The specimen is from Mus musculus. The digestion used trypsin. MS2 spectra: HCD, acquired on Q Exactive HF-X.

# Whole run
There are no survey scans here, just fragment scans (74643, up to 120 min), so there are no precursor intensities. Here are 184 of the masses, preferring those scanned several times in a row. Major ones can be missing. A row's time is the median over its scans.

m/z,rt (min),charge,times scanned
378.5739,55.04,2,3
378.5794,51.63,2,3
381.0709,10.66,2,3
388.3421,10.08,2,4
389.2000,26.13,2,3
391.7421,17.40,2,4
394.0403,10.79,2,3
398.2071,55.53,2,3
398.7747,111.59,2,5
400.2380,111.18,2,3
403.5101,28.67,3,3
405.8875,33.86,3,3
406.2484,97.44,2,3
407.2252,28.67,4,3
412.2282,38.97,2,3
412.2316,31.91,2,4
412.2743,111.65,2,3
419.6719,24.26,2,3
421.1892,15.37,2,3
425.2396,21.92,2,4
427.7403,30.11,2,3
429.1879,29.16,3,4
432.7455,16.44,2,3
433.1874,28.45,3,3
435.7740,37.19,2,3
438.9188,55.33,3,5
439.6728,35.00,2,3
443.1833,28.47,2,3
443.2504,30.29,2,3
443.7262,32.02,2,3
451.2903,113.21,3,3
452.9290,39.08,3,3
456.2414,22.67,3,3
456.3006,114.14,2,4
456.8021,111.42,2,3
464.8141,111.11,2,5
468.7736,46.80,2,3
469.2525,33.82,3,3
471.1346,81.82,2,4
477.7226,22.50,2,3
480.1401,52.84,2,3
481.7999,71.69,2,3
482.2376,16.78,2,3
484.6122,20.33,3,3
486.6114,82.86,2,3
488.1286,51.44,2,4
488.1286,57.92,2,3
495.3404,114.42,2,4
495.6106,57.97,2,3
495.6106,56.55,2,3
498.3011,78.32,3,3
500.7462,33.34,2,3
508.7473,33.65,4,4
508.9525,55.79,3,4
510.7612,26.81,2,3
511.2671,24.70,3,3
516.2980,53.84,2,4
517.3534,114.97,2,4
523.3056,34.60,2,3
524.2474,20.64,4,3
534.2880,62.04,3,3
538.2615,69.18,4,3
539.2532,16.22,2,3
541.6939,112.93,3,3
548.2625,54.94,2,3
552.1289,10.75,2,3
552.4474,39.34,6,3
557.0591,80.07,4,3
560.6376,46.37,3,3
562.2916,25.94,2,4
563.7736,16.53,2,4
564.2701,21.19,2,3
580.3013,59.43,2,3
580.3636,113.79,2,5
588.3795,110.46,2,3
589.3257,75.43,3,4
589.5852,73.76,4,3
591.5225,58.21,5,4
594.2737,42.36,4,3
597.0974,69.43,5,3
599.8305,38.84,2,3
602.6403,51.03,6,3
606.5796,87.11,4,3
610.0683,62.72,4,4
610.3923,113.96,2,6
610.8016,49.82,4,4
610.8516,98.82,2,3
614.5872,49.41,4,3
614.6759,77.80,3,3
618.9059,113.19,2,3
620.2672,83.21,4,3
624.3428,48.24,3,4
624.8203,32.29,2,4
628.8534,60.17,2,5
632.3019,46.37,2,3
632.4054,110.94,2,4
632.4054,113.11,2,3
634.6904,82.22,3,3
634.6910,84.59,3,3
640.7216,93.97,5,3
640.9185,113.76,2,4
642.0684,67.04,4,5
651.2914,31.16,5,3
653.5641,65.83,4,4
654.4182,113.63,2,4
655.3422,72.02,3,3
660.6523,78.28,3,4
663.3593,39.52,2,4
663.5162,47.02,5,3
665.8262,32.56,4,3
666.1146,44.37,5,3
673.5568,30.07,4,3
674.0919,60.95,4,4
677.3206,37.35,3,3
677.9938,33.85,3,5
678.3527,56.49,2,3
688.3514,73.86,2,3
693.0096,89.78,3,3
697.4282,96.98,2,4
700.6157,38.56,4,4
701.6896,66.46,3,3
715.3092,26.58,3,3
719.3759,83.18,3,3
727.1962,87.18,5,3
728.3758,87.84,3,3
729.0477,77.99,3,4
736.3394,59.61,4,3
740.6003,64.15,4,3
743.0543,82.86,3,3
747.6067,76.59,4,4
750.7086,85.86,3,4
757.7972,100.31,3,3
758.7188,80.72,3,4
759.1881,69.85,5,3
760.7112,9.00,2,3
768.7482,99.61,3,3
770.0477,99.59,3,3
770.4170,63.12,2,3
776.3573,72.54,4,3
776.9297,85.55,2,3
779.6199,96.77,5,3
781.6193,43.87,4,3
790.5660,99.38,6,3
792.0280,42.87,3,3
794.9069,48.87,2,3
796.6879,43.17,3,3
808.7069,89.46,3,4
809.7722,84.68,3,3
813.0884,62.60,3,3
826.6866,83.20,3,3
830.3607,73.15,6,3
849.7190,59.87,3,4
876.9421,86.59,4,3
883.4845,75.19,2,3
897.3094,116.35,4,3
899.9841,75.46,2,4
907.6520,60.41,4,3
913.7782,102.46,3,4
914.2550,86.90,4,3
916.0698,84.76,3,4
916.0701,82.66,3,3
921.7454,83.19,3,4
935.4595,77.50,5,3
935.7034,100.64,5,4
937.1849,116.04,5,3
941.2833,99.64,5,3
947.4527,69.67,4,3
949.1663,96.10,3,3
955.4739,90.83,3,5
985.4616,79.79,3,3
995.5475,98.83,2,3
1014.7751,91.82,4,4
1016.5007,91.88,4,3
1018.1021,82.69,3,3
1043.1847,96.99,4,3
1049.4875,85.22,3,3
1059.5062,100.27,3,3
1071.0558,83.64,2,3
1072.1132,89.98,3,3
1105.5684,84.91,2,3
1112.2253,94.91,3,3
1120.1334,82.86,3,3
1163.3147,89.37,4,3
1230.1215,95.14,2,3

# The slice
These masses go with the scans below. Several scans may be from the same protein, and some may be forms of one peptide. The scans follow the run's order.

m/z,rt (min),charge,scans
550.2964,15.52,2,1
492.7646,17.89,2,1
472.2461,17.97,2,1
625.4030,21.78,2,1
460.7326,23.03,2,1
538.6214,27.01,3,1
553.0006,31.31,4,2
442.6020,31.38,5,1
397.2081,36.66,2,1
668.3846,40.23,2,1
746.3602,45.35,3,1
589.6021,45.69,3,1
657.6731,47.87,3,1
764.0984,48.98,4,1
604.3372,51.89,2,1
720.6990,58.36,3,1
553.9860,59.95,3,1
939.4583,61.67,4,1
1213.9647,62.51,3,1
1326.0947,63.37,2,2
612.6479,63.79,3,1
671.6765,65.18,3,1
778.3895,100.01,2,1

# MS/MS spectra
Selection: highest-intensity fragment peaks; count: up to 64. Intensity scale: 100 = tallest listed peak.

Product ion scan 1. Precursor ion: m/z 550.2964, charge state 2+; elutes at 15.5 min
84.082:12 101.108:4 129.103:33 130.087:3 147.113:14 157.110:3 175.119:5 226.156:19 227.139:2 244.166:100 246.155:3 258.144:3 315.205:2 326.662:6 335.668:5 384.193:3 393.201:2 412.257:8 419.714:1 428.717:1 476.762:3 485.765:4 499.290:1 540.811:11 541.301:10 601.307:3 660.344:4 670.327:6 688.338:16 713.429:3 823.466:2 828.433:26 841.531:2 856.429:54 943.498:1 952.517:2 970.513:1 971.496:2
Suggested sequence: RGASAASSPAPK (confidence 0.99)
Fragment assignments: immonium K-NH3 = 84.08, immonium K = 101.11, y1-H2O = 129.10, y1-NH3 = 130.09, y1 = 147.11, y2-H2O = 226.16, y2-NH3 = 227.14, y2 = 244.17, y3 = 315.21, b8-H2O^2 = 335.67, b9-H2O^2 = 384.19, b9^2 = 393.20, y4 = 412.26, b10-H2O^2 = 419.71, b10^2 = 428.72, y5 = 499.29, b7 = 601.31, a8 = 660.34, b8-H2O = 670.33, b8 = 688.34, a10 = 828.43, b10 = 856.43, y11 = 943.50

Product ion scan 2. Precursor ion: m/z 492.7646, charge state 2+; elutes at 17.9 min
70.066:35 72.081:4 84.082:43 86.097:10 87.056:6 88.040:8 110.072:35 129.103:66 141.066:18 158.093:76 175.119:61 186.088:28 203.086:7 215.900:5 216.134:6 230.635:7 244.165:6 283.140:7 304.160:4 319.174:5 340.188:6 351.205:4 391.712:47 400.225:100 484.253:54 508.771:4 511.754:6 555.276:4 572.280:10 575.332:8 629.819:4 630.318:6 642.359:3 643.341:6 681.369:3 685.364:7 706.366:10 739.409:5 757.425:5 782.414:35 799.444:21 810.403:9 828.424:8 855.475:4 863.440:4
Suggested sequence: NAPIERER (confidence 0.95)
Fragment assignments: immonium P = 70.07, immonium L/I = 86.10, a1 = 87.06, a2 = 158.09, y1 = 175.12, b2 = 186.09, b3 = 283.14, y2 = 304.16, int PIE = 340.19, y6-NH3^2 = 391.71, y6^2 = 400.23, parent-NH3^2 = 484.25, y4-NH3 = 572.28, b6 = 681.37, y5-NH3 = 685.36, y6-NH3 = 782.41, y6 = 799.44

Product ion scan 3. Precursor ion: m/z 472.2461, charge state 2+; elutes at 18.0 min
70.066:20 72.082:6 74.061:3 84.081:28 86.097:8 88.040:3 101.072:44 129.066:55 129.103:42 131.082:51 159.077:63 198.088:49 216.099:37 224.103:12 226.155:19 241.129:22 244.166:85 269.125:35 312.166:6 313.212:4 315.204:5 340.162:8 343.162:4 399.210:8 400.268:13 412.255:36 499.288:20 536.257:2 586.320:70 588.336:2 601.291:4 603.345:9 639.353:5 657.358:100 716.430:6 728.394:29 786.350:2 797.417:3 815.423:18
Against scan 1, the neutral mass is about 156.10 Da lighter. Shared peaks include that scan's y2, y3, y4 and y5.
Suggested sequence: GASAASSPAPK (confidence 0.99)
Fragment assignments: immonium P = 70.07, immonium K-NH3 = 84.08, a2 = 101.07, b2 = 129.07, y1-H2O = 129.10, int AS-CO = 131.08, int AS = 159.08, b3-H2O = 198.09, b3 = 216.10, y2-H2O = 226.16, y2 = 244.17, b4-H2O = 269.13, y3 = 315.20, b5-H2O = 340.16, int ASSP = 343.16, y9-H2O^2 = 399.21, y4 = 412.26, y5 = 499.29, y6 = 586.32, y7-H2O = 639.35, y7 = 657.36, y8 = 728.39, y9-H2O = 797.42, y9 = 815.42

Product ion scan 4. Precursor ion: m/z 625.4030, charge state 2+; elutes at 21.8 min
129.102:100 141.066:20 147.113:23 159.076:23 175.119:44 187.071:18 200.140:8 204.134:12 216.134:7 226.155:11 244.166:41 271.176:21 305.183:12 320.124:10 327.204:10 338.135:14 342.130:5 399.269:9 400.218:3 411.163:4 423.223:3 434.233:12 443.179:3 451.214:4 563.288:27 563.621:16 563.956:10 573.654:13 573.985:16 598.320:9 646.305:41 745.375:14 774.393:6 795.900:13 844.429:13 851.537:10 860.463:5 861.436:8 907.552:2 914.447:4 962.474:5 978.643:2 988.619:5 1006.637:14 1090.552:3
Suggested sequence: KAAKPSVPKVPK (confidence 0.90)
Fragment assignments: y1-H2O = 129.10, y1 = 147.11, b2 = 200.14, y2-H2O = 226.16, y2 = 244.17, b3 = 271.18, b4 = 399.27, y8 = 851.54, a10 = 978.64, b10-H2O = 988.62, b10 = 1006.64
Looks chimeric with: ADPTKGVDQTSKPDETGK [z=3] - b2 = 187.07, y2 = 204.13, y3 = 305.18, y6 = 646.31, y8 = 861.44, y9 = 962.47

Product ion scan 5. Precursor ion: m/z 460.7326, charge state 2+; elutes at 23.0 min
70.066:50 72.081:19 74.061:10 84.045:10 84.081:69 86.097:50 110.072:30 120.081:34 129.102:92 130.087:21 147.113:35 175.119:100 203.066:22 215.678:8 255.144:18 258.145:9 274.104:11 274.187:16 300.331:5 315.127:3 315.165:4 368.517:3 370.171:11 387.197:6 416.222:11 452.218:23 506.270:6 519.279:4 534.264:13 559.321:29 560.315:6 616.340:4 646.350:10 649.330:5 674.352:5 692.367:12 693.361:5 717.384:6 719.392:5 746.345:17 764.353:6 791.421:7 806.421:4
Suggested sequence: RDYVPDR (confidence 0.95)
Fragment assignments: immonium P = 70.07, immonium V = 72.08, y1 = 175.12, y3-NH3 = 370.17, y3 = 387.20, parent-NH3^2 = 452.22, a4 = 506.27, b4 = 534.26, y5 = 649.33, b6 = 746.35, y6 = 764.35

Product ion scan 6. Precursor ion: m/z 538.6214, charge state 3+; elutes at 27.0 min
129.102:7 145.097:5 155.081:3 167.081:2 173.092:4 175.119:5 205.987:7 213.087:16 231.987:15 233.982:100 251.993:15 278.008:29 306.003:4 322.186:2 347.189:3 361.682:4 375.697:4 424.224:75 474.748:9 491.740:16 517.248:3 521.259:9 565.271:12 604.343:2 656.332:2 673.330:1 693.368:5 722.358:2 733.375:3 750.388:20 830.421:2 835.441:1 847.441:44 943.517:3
Suggested sequence: TAIQQEPLESGAKNK (confidence 0.90)
Fragment assignments: y1-H2O = 129.10, a2 = 145.10, b2-H2O = 155.08, b2 = 173.09, y6 = 604.34, y12-NH3^2 = 656.33, y7 = 733.38, b7-H2O = 750.39, y9 = 943.52

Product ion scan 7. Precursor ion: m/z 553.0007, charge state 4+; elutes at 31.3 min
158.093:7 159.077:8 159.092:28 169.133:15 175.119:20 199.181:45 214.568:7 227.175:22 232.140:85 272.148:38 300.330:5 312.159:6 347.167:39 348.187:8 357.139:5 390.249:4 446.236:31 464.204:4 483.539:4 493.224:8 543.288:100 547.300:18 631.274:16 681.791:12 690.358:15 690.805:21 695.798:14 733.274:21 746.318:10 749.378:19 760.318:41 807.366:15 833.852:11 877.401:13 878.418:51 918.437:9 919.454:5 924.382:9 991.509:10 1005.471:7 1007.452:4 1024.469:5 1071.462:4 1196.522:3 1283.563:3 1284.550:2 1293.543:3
Suggested sequence: ASWNHGEERGHEEFPVDGR (confidence 0.99)
Fragment assignments: y1-NH3 = 158.09, b2 = 159.08, immonium W = 159.09, y1 = 175.12, y2 = 232.14, y5^2 = 272.15, y3 = 347.17, y4 = 446.24, b12^3 = 464.20, y5 = 543.29, b11^2 = 631.27, y6 = 690.36, b12^2 = 695.80, b13^2 = 760.32, y14^2 = 807.37, b14^2 = 833.85
Looks chimeric with: LLENSSLNSK [z=2] - b2 = 227.18, y3 = 348.19, y7 = 749.38, y8 = 878.42, y9 = 991.51

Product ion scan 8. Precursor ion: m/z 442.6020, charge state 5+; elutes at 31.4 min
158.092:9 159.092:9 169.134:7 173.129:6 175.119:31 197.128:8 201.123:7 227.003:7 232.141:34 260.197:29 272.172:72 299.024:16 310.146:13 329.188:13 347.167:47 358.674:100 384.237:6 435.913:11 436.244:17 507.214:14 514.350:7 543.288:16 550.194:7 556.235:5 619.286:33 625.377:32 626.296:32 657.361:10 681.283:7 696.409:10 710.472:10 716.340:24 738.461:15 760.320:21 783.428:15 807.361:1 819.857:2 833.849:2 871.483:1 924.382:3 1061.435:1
The same neutral mass as scan 7, at another charge and at about the same time. Recurring here: scan 7's b13^2, b14^2, y1, y2, y3, y5 and y14^2.
Suggested sequence: ASWNHGEERGHEEFPVDGR (confidence 0.90)
Fragment assignments: y1-NH3 = 158.09, immonium W = 159.09, y1 = 175.12, y2 = 232.14, y3 = 347.17, b13^3 = 507.21, y5 = 543.29, b14^3 = 556.24, b13^2 = 760.32, y14^2 = 807.36, b14^2 = 833.85

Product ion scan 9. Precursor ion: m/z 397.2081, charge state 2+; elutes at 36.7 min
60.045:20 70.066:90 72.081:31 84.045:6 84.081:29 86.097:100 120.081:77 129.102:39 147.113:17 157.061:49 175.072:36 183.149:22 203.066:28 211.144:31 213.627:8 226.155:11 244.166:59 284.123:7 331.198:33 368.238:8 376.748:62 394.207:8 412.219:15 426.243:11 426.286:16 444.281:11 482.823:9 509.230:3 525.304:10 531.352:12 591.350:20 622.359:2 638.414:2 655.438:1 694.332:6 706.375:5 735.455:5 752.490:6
Suggested sequence: SDFLSPK (confidence 0.99)
Fragment assignments: a1 = 60.05, immonium P = 70.07, immonium K-NH3 = 84.08, immonium L/I = 86.10, immonium F = 120.08, y1-H2O = 129.10, y1 = 147.11, a2 = 175.07, b2 = 203.07, y2-H2O = 226.16, y2 = 244.17, y3 = 331.20, y4 = 444.28, y5 = 591.35, y6 = 706.38
Looks chimeric with: KGPELPLVPVKRPR [z=4] - b4 = 412.22, b5 = 525.30, b6 = 622.36, y5 = 655.44, y6 = 752.49

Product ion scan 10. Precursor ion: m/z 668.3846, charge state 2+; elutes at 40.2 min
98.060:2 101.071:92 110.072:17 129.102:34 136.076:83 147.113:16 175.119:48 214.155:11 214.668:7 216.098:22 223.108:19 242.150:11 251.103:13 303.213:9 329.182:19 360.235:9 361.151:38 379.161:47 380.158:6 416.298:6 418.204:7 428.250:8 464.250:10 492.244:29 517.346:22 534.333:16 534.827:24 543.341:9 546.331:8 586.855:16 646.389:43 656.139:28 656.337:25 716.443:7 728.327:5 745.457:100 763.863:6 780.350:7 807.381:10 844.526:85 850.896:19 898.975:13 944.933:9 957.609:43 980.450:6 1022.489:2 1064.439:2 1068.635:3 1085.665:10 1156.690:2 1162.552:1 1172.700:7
Suggested sequence: YSQLVVETIRK (confidence 0.99)
Fragment assignments: immonium Q = 101.07, y1-H2O = 129.10, immonium Y = 136.08, y1 = 147.11, int QL-CO = 214.16, int SQ = 216.10, a2 = 223.11, int QL = 242.15, b2 = 251.10, y2 = 303.21, int SQL = 329.18, b3-H2O = 361.15, b3 = 379.16, y3 = 416.30, int SQLV = 428.25, a4 = 464.25, b4 = 492.24, y4 = 517.35, y9-H2O^2 = 534.33, y9-NH3^2 = 534.83, y9^2 = 543.34, y10^2 = 586.86, y5 = 646.39, y6 = 745.46, y7 = 844.53, y8 = 957.61, y9-NH3 = 1068.64, y9 = 1085.67, y10 = 1172.70

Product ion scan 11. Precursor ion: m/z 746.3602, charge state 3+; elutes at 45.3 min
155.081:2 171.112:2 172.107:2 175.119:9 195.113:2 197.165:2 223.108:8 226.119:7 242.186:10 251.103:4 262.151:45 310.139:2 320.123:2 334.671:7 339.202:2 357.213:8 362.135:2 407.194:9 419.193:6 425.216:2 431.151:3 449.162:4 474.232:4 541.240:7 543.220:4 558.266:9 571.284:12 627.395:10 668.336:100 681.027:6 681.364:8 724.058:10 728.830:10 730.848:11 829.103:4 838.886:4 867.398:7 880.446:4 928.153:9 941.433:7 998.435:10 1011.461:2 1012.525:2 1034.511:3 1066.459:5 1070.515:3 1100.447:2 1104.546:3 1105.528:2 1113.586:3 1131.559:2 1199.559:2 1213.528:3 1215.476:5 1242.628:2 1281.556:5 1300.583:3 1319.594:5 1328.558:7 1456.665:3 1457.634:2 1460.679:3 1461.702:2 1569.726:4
Suggested sequence: LKDFGSEPQMADHLPPPDSR (confidence 0.99)
Fragment assignments: y1 = 175.12, int PP = 195.11, int PQ = 226.12, b2 = 242.19, y2 = 262.15, int PPD = 310.14, int DFG = 320.12, y6^2 = 334.67, b3-H2O = 339.20, b3 = 357.21, int PPPD = 407.19, y4 = 474.23, int PQMAD = 543.22, b10-H2O^2 = 558.27, y5 = 571.28, y6 = 668.34, b13^2 = 728.83, y13^2 = 730.85, y15^2 = 838.89, y16^2 = 867.40, y18^2 = 998.44, y10 = 1104.55, b12 = 1319.59, b13 = 1456.67, y13 = 1460.68, b14 = 1569.73

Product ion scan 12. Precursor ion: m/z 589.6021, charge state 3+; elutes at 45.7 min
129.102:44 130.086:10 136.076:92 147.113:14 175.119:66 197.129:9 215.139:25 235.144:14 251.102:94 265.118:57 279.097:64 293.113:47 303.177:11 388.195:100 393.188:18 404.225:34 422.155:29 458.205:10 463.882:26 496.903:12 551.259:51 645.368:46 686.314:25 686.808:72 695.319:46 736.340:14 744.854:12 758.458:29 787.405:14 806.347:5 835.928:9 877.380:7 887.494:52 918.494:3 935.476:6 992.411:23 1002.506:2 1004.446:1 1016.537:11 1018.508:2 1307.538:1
Suggested sequence: DYVPDRMDWERER (confidence 0.99)
Fragment assignments: immonium Y = 136.08, y1 = 175.12, int VP = 197.13, a2 = 251.10, b2 = 279.10, y5^2 = 388.20, y10^3 = 463.88, y11^3 = 496.90, y12^3 = 551.26, y10-H2O^2 = 686.31, y10-NH3^2 = 686.81, y10^2 = 695.32, y11-NH3^2 = 736.34, y11^2 = 744.85, b7 = 877.38, b8 = 992.41, b10 = 1307.54

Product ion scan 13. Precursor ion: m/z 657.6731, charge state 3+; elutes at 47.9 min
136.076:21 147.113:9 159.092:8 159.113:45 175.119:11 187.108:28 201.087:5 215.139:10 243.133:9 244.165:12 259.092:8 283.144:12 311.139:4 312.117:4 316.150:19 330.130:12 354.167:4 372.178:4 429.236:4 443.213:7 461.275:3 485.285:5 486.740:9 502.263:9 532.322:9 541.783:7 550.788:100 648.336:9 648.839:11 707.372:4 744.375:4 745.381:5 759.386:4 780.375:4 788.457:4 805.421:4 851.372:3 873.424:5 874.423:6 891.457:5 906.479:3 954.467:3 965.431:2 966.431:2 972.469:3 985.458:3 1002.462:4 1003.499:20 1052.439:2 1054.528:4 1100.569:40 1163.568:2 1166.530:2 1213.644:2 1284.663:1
Suggested sequence: SVELEEALPPTSADGTARK (confidence 0.99)
Fragment assignments: y1 = 147.11, a2 = 159.11, b2 = 187.11, int EA = 201.09, int EL-CO = 215.14, int EL = 243.13, int EE = 259.09, int EEA-H2O = 312.12, b3 = 316.15, int EEA = 330.13, int ELE-H2O = 354.17, int ELE = 372.18, b4 = 429.24, int LEEA = 443.21, y10^2 = 502.26, y5 = 532.32, y11-H2O^2 = 541.78, y11^2 = 550.79, y14^2 = 707.37, y8 = 805.42, y9 = 906.48, y11 = 1100.57, y12 = 1213.64

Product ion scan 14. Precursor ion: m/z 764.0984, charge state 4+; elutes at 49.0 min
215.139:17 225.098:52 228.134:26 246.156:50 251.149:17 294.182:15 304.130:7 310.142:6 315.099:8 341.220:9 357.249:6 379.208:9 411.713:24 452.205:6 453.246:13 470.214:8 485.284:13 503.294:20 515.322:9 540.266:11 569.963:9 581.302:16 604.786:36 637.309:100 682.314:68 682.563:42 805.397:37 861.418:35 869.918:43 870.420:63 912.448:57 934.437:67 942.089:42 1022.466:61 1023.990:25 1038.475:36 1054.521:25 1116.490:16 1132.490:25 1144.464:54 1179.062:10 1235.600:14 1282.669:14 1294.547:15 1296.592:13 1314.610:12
Suggested sequence: NVDNEWDRDYGRPLDEQESQFRER (confidence 0.60)
Fragment assignments: y6^2 = 411.71, y8^2 = 540.27, y9^2 = 604.79, y15^3 = 637.31, y6-NH3 = 805.40, y7-NH3 = 934.44, b18^2 = 1116.49, b9 = 1144.46

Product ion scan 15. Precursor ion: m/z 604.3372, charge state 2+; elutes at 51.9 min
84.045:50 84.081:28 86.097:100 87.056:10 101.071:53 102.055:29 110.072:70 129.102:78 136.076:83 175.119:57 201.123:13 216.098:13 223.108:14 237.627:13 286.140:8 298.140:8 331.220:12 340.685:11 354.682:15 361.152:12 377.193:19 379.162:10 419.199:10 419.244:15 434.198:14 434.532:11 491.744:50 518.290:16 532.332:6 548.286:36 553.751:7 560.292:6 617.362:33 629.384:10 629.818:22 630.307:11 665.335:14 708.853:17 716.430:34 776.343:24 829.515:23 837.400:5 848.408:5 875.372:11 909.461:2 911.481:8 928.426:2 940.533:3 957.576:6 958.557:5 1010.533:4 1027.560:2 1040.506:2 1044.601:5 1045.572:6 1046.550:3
Relative to scan 10, this peptide measures about 128.09 Da lighter. The peaks in common include that scan's b3. Moved by the same mass: that scan's y2 to 175.12 (y1 here), y5 to 518.29 (y4 here), y6 to 617.36 (y5 here), y7 to 716.43 (y6 here), y8 to 829.52 (y7 here).
Suggested sequence: YSQLVVETIR (confidence 0.99)
Fragment assignments: immonium E-H2O = 84.05, immonium L/I = 86.10, immonium Q = 101.07, immonium E = 102.06, immonium Y = 136.08, y1 = 175.12, a2 = 223.11, b3-H2O = 361.15, b3 = 379.16, y4 = 518.29, y5 = 617.36, y6 = 716.43, y7 = 829.52, y8 = 957.58, y9 = 1044.60

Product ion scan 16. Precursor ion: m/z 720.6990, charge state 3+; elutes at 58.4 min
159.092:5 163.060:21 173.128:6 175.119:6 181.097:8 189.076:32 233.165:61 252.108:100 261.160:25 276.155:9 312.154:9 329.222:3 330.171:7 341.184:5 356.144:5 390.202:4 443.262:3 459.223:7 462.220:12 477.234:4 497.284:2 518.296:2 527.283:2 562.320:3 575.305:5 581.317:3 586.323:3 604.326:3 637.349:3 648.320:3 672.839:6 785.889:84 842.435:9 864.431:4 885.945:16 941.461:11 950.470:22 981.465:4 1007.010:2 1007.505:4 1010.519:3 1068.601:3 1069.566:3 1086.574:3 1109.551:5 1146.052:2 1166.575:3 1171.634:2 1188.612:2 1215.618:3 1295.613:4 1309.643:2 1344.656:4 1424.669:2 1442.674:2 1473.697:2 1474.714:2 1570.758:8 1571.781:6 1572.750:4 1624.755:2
Suggested sequence: FLESLPEEEQQRVLGEEK (confidence 0.99)
Fragment assignments: a2 = 233.17, b2 = 261.16, y2 = 276.16, int PEE = 356.14, b3 = 390.20, b4-H2O = 459.22, y4 = 462.22, b4 = 477.23, y5 = 575.31, y11^2 = 672.84, y13^2 = 785.89, y14^2 = 842.44, y15^2 = 885.95, y16-H2O^2 = 941.46, y16^2 = 950.47, y17^2 = 1007.01, b17^2 = 1007.51, y9-NH3 = 1069.57, y9 = 1086.57, y10 = 1215.62, y11 = 1344.66, y12 = 1473.70, y13 = 1570.76

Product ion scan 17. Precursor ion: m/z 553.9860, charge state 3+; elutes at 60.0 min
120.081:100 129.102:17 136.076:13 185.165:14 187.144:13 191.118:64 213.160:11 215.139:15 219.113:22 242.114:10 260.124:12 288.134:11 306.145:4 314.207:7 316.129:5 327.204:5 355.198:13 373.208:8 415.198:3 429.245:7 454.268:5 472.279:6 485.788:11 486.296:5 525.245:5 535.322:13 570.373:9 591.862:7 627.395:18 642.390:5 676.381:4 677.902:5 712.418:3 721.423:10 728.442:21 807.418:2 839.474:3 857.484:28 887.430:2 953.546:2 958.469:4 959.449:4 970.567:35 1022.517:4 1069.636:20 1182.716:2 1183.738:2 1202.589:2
Suggested sequence: AFSATIVIETGPLKGR (confidence 0.99)
Fragment assignments: immonium F = 120.08, int IV-CO = 185.17, int TI-CO = 187.14, a2 = 191.12, int IV = 213.16, int TI = 215.14, b2 = 219.11, int SAT-H2O = 242.11, int SAT = 260.12, b3-H2O = 288.13, b3 = 306.15, int TIV = 314.21, int SATI = 373.21, y8^2 = 429.25, y9^2 = 485.79, y10^2 = 535.32, y5 = 570.37, y11^2 = 591.86, y6 = 627.40, y12^2 = 642.39, y13^2 = 677.90, y14-H2O^2 = 712.42, y14^2 = 721.42, y7 = 728.44, y8-H2O = 839.47, y8 = 857.48, y9-NH3 = 953.55, y9 = 970.57, y10 = 1069.64, y11 = 1182.72

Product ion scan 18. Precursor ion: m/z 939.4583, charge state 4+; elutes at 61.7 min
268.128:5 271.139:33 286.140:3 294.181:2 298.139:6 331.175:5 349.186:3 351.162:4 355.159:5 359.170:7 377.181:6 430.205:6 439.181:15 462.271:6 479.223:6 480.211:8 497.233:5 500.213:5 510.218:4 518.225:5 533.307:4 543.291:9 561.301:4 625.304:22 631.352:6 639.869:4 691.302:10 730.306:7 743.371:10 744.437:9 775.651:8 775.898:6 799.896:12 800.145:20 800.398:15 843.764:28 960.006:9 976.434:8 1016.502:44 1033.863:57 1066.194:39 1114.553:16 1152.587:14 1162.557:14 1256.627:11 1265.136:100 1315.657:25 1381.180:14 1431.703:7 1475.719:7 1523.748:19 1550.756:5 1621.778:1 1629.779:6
Suggested sequence: QAAPEPDPSTMTPQEQQQYWYRQHLLSLQQR (confidence 0.90)
Fragment assignments: int PST-H2O = 268.13, b3 = 271.14, int PST = 286.14, int APE = 298.14, b4-NH3 = 351.16, int PQE = 355.16, int PEPD = 439.18, b5-H2O = 479.22, b5-NH3 = 480.21, b5 = 497.23, int PSTMT = 518.23, y12^3 = 543.29, y5 = 631.35, y10^2 = 639.87, b7-H2O = 691.30, y6 = 744.44, y19^3 = 843.76, y14^2 = 960.01, b10-H2O = 976.43, y17^2 = 1152.59, y19-NH3^2 = 1256.63, y19^2 = 1265.14, y20^2 = 1315.66, y21^2 = 1381.18, y22^2 = 1431.70, y24^2 = 1523.75, y26^2 = 1629.78

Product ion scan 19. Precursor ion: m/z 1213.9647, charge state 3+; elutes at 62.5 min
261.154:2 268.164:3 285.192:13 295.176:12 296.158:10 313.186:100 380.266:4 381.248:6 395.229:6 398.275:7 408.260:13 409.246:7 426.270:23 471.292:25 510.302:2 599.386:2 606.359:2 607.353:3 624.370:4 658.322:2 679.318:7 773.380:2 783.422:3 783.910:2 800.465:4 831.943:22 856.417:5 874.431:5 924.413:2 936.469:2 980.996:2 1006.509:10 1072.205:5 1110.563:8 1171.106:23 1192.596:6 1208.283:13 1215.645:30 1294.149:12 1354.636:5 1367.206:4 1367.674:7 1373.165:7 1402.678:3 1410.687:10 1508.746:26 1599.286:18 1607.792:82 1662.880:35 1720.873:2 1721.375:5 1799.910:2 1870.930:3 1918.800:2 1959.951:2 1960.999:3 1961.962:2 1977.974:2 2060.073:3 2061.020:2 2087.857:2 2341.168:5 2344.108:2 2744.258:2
Suggested sequence: QALLPTPVSFGSTPPSPYHPPPQSEQVNSKPLNK (confidence 0.90)
Fragment assignments: y2 = 261.15, a3 = 285.19, b3-H2O = 295.18, b3-NH3 = 296.16, b3 = 313.19, int PTPV = 395.23, a4 = 398.28, b4-H2O = 408.26, b4-NH3 = 409.25, b4 = 426.27, y4 = 471.29, y5 = 599.39, b6-H2O = 606.36, b6-NH3 = 607.35, b6 = 624.37, int PPSPYH = 679.32, y14^2 = 783.42, y7 = 800.47, y15^2 = 831.94, b19-NH3^2 = 981.00, y21^2 = 1171.11, parent-NH3^3 = 1208.28, y25^2 = 1367.21, y26^2 = 1410.69, y28^2 = 1508.75, y30-NH3^2 = 1599.29, y30^2 = 1607.79, y15 = 1662.88, y32^2 = 1720.87, y32^2+i = 1721.38, y16 = 1799.91, b19-NH3 = 1961.00, b19 = 1977.97, y18 = 2060.07, y21 = 2341.17

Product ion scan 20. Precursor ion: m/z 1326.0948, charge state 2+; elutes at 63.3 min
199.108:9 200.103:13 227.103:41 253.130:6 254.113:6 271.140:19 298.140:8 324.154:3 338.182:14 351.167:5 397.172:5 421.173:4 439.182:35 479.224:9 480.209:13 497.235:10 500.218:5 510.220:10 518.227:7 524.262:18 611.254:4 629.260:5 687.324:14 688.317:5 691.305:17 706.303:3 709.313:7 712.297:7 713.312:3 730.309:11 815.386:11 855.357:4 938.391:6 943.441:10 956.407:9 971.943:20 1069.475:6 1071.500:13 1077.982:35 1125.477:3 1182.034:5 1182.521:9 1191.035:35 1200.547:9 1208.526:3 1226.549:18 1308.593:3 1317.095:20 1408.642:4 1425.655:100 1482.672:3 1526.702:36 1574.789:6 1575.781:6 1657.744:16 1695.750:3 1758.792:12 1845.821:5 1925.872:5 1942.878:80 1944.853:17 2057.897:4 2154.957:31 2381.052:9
Compared with scan 18, this peptide measures about 1103.63 Da lighter. The peaks in common include scan 18's b3 and b5. Shifted by that mass, divided by the ion's charge: that scan's y24^2 to 971.94 (y15^2 here), y26^2 to 1077.98 (y17^2 here).
Suggested sequence: QAAPEPDPSTMTPQEQQQYWYR (confidence 0.99)
Fragment assignments: int TP = 199.11, b2 = 200.10, int PE = 227.10, b3-H2O = 253.13, b3-NH3 = 254.11, b3 = 271.14, int APE = 298.14, int PEP = 324.15, y2 = 338.18, b4-NH3 = 351.17, int PDPS = 397.17, int STMT = 421.17, int PEPD = 439.18, b5-H2O = 479.22, b5-NH3 = 480.21, b5 = 497.24, int PSTMT = 518.23, y3 = 524.26, int PDPSTM = 629.26, y4 = 687.32, b7-H2O = 691.31, b7 = 709.31, y5 = 815.39, y6 = 943.44, y15^2 = 971.94, y17-NH3^2 = 1069.48, y7 = 1071.50, y17^2 = 1077.98, y19-H2O^2 = 1182.03, y19^2 = 1191.04, y8 = 1200.55, b12-H2O = 1208.53, parent-H2O^2 = 1317.10, y10 = 1425.66, y11 = 1526.70, y12 = 1657.74, y13 = 1758.79, y14 = 1845.82, y15 = 1942.88, y16 = 2057.90, y17 = 2154.96, y19 = 2381.05

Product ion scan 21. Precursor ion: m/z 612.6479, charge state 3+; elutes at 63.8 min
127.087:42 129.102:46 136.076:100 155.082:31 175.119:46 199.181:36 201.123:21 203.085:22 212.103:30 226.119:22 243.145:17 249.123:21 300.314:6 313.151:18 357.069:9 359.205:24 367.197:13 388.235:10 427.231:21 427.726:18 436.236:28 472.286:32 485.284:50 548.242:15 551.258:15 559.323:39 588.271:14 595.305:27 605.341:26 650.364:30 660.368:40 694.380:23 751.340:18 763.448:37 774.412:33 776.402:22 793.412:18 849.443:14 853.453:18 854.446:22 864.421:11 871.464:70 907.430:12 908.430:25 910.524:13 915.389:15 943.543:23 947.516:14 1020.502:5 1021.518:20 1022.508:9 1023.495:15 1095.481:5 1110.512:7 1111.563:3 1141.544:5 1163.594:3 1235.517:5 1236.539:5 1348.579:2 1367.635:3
Suggested sequence: GPASQFYITPNTSLSPR (confidence 0.99)
Fragment assignments: a2 = 127.09, immonium Y = 136.08, b2 = 155.08, y1 = 175.12, int SL = 201.12, int PN = 212.10, b3 = 226.12, b4 = 313.15, y3 = 359.21, y8-H2O^2 = 427.23, y8-NH3^2 = 427.73, y8^2 = 436.24, y4 = 472.29, y5 = 559.32, y6 = 660.37, b7 = 751.34, y7 = 774.41, y8-H2O = 853.45, b8 = 864.42, y8 = 871.46

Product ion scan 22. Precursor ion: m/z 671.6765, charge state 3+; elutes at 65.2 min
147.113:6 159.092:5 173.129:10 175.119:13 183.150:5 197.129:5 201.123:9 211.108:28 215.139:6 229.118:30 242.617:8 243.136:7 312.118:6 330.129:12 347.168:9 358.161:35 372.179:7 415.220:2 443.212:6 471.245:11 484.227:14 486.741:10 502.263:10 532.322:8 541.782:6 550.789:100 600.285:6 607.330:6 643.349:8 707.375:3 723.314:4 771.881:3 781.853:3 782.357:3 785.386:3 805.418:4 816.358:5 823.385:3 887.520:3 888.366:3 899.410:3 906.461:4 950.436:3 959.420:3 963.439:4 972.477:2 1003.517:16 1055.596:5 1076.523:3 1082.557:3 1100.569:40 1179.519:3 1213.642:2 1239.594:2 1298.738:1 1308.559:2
Compared with scan 13, the neutral mass is about 42.01 Da heavier. The peaks in common include that scan's y5, y8, y9, y10^2, y11, y11^2, y12 and y14^2. Shifted by that mass: scan 13's b2 to 229.12, b3 to 358.16, b4 to 471.25.
Suggested sequence: [+42.0106]-SVELEEALPPTSADGTARK (confidence 0.99)
Fragment assignments: y1 = 147.11, a2 = 201.12, b2-H2O = 211.11, int EL-CO = 215.14, b2 = 229.12, int EL = 243.14, int EEA-H2O = 312.12, int EEA = 330.13, b3 = 358.16, int ELE = 372.18, int LEEA = 443.21, b4 = 471.25, y10^2 = 502.26, y5 = 532.32, y11-H2O^2 = 541.78, y11^2 = 550.79, b5 = 600.29, y12^2 = 607.33, y14^2 = 707.38, b7-H2O = 782.36, y8 = 805.42, y9 = 906.46, y10 = 1003.52, y11-H2O = 1082.56, y11 = 1100.57, y12 = 1213.64

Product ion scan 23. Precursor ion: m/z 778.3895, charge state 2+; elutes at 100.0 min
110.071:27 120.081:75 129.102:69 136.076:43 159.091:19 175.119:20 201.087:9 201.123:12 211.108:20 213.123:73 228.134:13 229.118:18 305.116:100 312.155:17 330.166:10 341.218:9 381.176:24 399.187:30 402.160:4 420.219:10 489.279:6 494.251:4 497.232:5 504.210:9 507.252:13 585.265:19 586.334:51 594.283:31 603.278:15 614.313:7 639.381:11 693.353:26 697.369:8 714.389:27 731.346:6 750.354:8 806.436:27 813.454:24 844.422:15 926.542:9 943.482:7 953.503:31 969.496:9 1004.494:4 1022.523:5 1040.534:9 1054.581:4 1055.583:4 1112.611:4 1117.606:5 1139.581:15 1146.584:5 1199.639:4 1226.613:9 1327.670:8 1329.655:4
Suggested sequence: [+42.0106]-SVTSWFLVSSSGTR (confidence 0.99)
Fragment assignments: immonium F = 120.08, immonium W = 159.09, y1 = 175.12, a2 = 201.12, b2-H2O = 211.11, b2 = 229.12, b3-H2O = 312.16, b3 = 330.17, b4-H2O = 399.19, y4 = 420.22, y5 = 507.25, b5-H2O = 585.27, y6 = 594.28, b5 = 603.28, y7 = 693.35, b6 = 750.35, y8 = 806.44, y9 = 953.50, y10 = 1139.58, y11 = 1226.61, y12 = 1327.67

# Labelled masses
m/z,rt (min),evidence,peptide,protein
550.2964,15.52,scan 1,RGASAASSPAPK,H1f10
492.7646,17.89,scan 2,NAPIERER,Ylpm1
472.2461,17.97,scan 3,GASAASSPAPK,H1f10
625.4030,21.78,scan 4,KAAKPSVPKVPK,H1f10
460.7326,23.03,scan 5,RDYVPDR,Ylpm1
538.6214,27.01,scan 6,TAIQQEPLESGAKNK,Ylpm1
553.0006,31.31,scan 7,ASWNHGEERGHEEFPVDGR,Ylpm1
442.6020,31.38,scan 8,ASWNHGEERGHEEFPVDGR,Ylpm1
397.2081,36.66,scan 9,SDFLSPK,Kin
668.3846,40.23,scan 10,YSQLVVETIRK,H1f10
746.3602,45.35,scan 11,LKDFGSEPQMADHLPPPDSR,Ylpm1
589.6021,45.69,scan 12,DYVPDRMDWERER,Ylpm1
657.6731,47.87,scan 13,SVELEEALPPTSADGTARK,H1f10
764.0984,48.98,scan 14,NVDNEWDRDYGRPLDEQESQFRER (uncertain),"Ylpm1, if the peptide is right"
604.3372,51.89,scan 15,YSQLVVETIR,H1f10
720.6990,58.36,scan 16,FLESLPEEEQQRVLGEEK,Ubtf
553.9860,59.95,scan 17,AFSATIVIETGPLKGR,Kin
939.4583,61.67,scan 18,QAAPEPDPSTMTPQEQQQYWYRQHLLSLQQR,Ylpm1
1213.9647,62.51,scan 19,QALLPTPVSFGSTPPSPYHPPPQSEQVNSKPLNK,Ylpm1
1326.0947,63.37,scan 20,QAAPEPDPSTMTPQEQQQYWYR,Ylpm1
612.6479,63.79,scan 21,GPASQFYITPNTSLSPR,Ylpm1
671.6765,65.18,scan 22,[+42.0106]-SVELEEALPPTSADGTARK,H1f10
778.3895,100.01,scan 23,[+42.0106]-SVTSWFLVSSSGTR,Cep170b

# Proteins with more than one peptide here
- Scans 1, 3, 4, 10, 13, 15 and 22: 6 peptides of H1.10 linker histone (H1f10, A0A991ENW0). These scans cover residues 53-71, 98-108, 178-189 and 225-236 of its 239 residues.
- Scans 2, 5, 6, 7, 8, 11, 12, 18, 19, 20 and 21: 10 peptides of YLP motif-containing protein 1 (Ylpm1, D3YWX2). These scans cover residues 256-270, 276-306, 675-708, 810-826, 1186-1212, 1382-1395 and 1471-1490 of its 2139 residues. Scan 14 may belong here too.
- Scans 9 and 17: 2 peptides of DNA/RNA-binding protein KIN17 (Kin, Q8K339). These scans cover residues 4-10 and 362-377 of its 391 residues.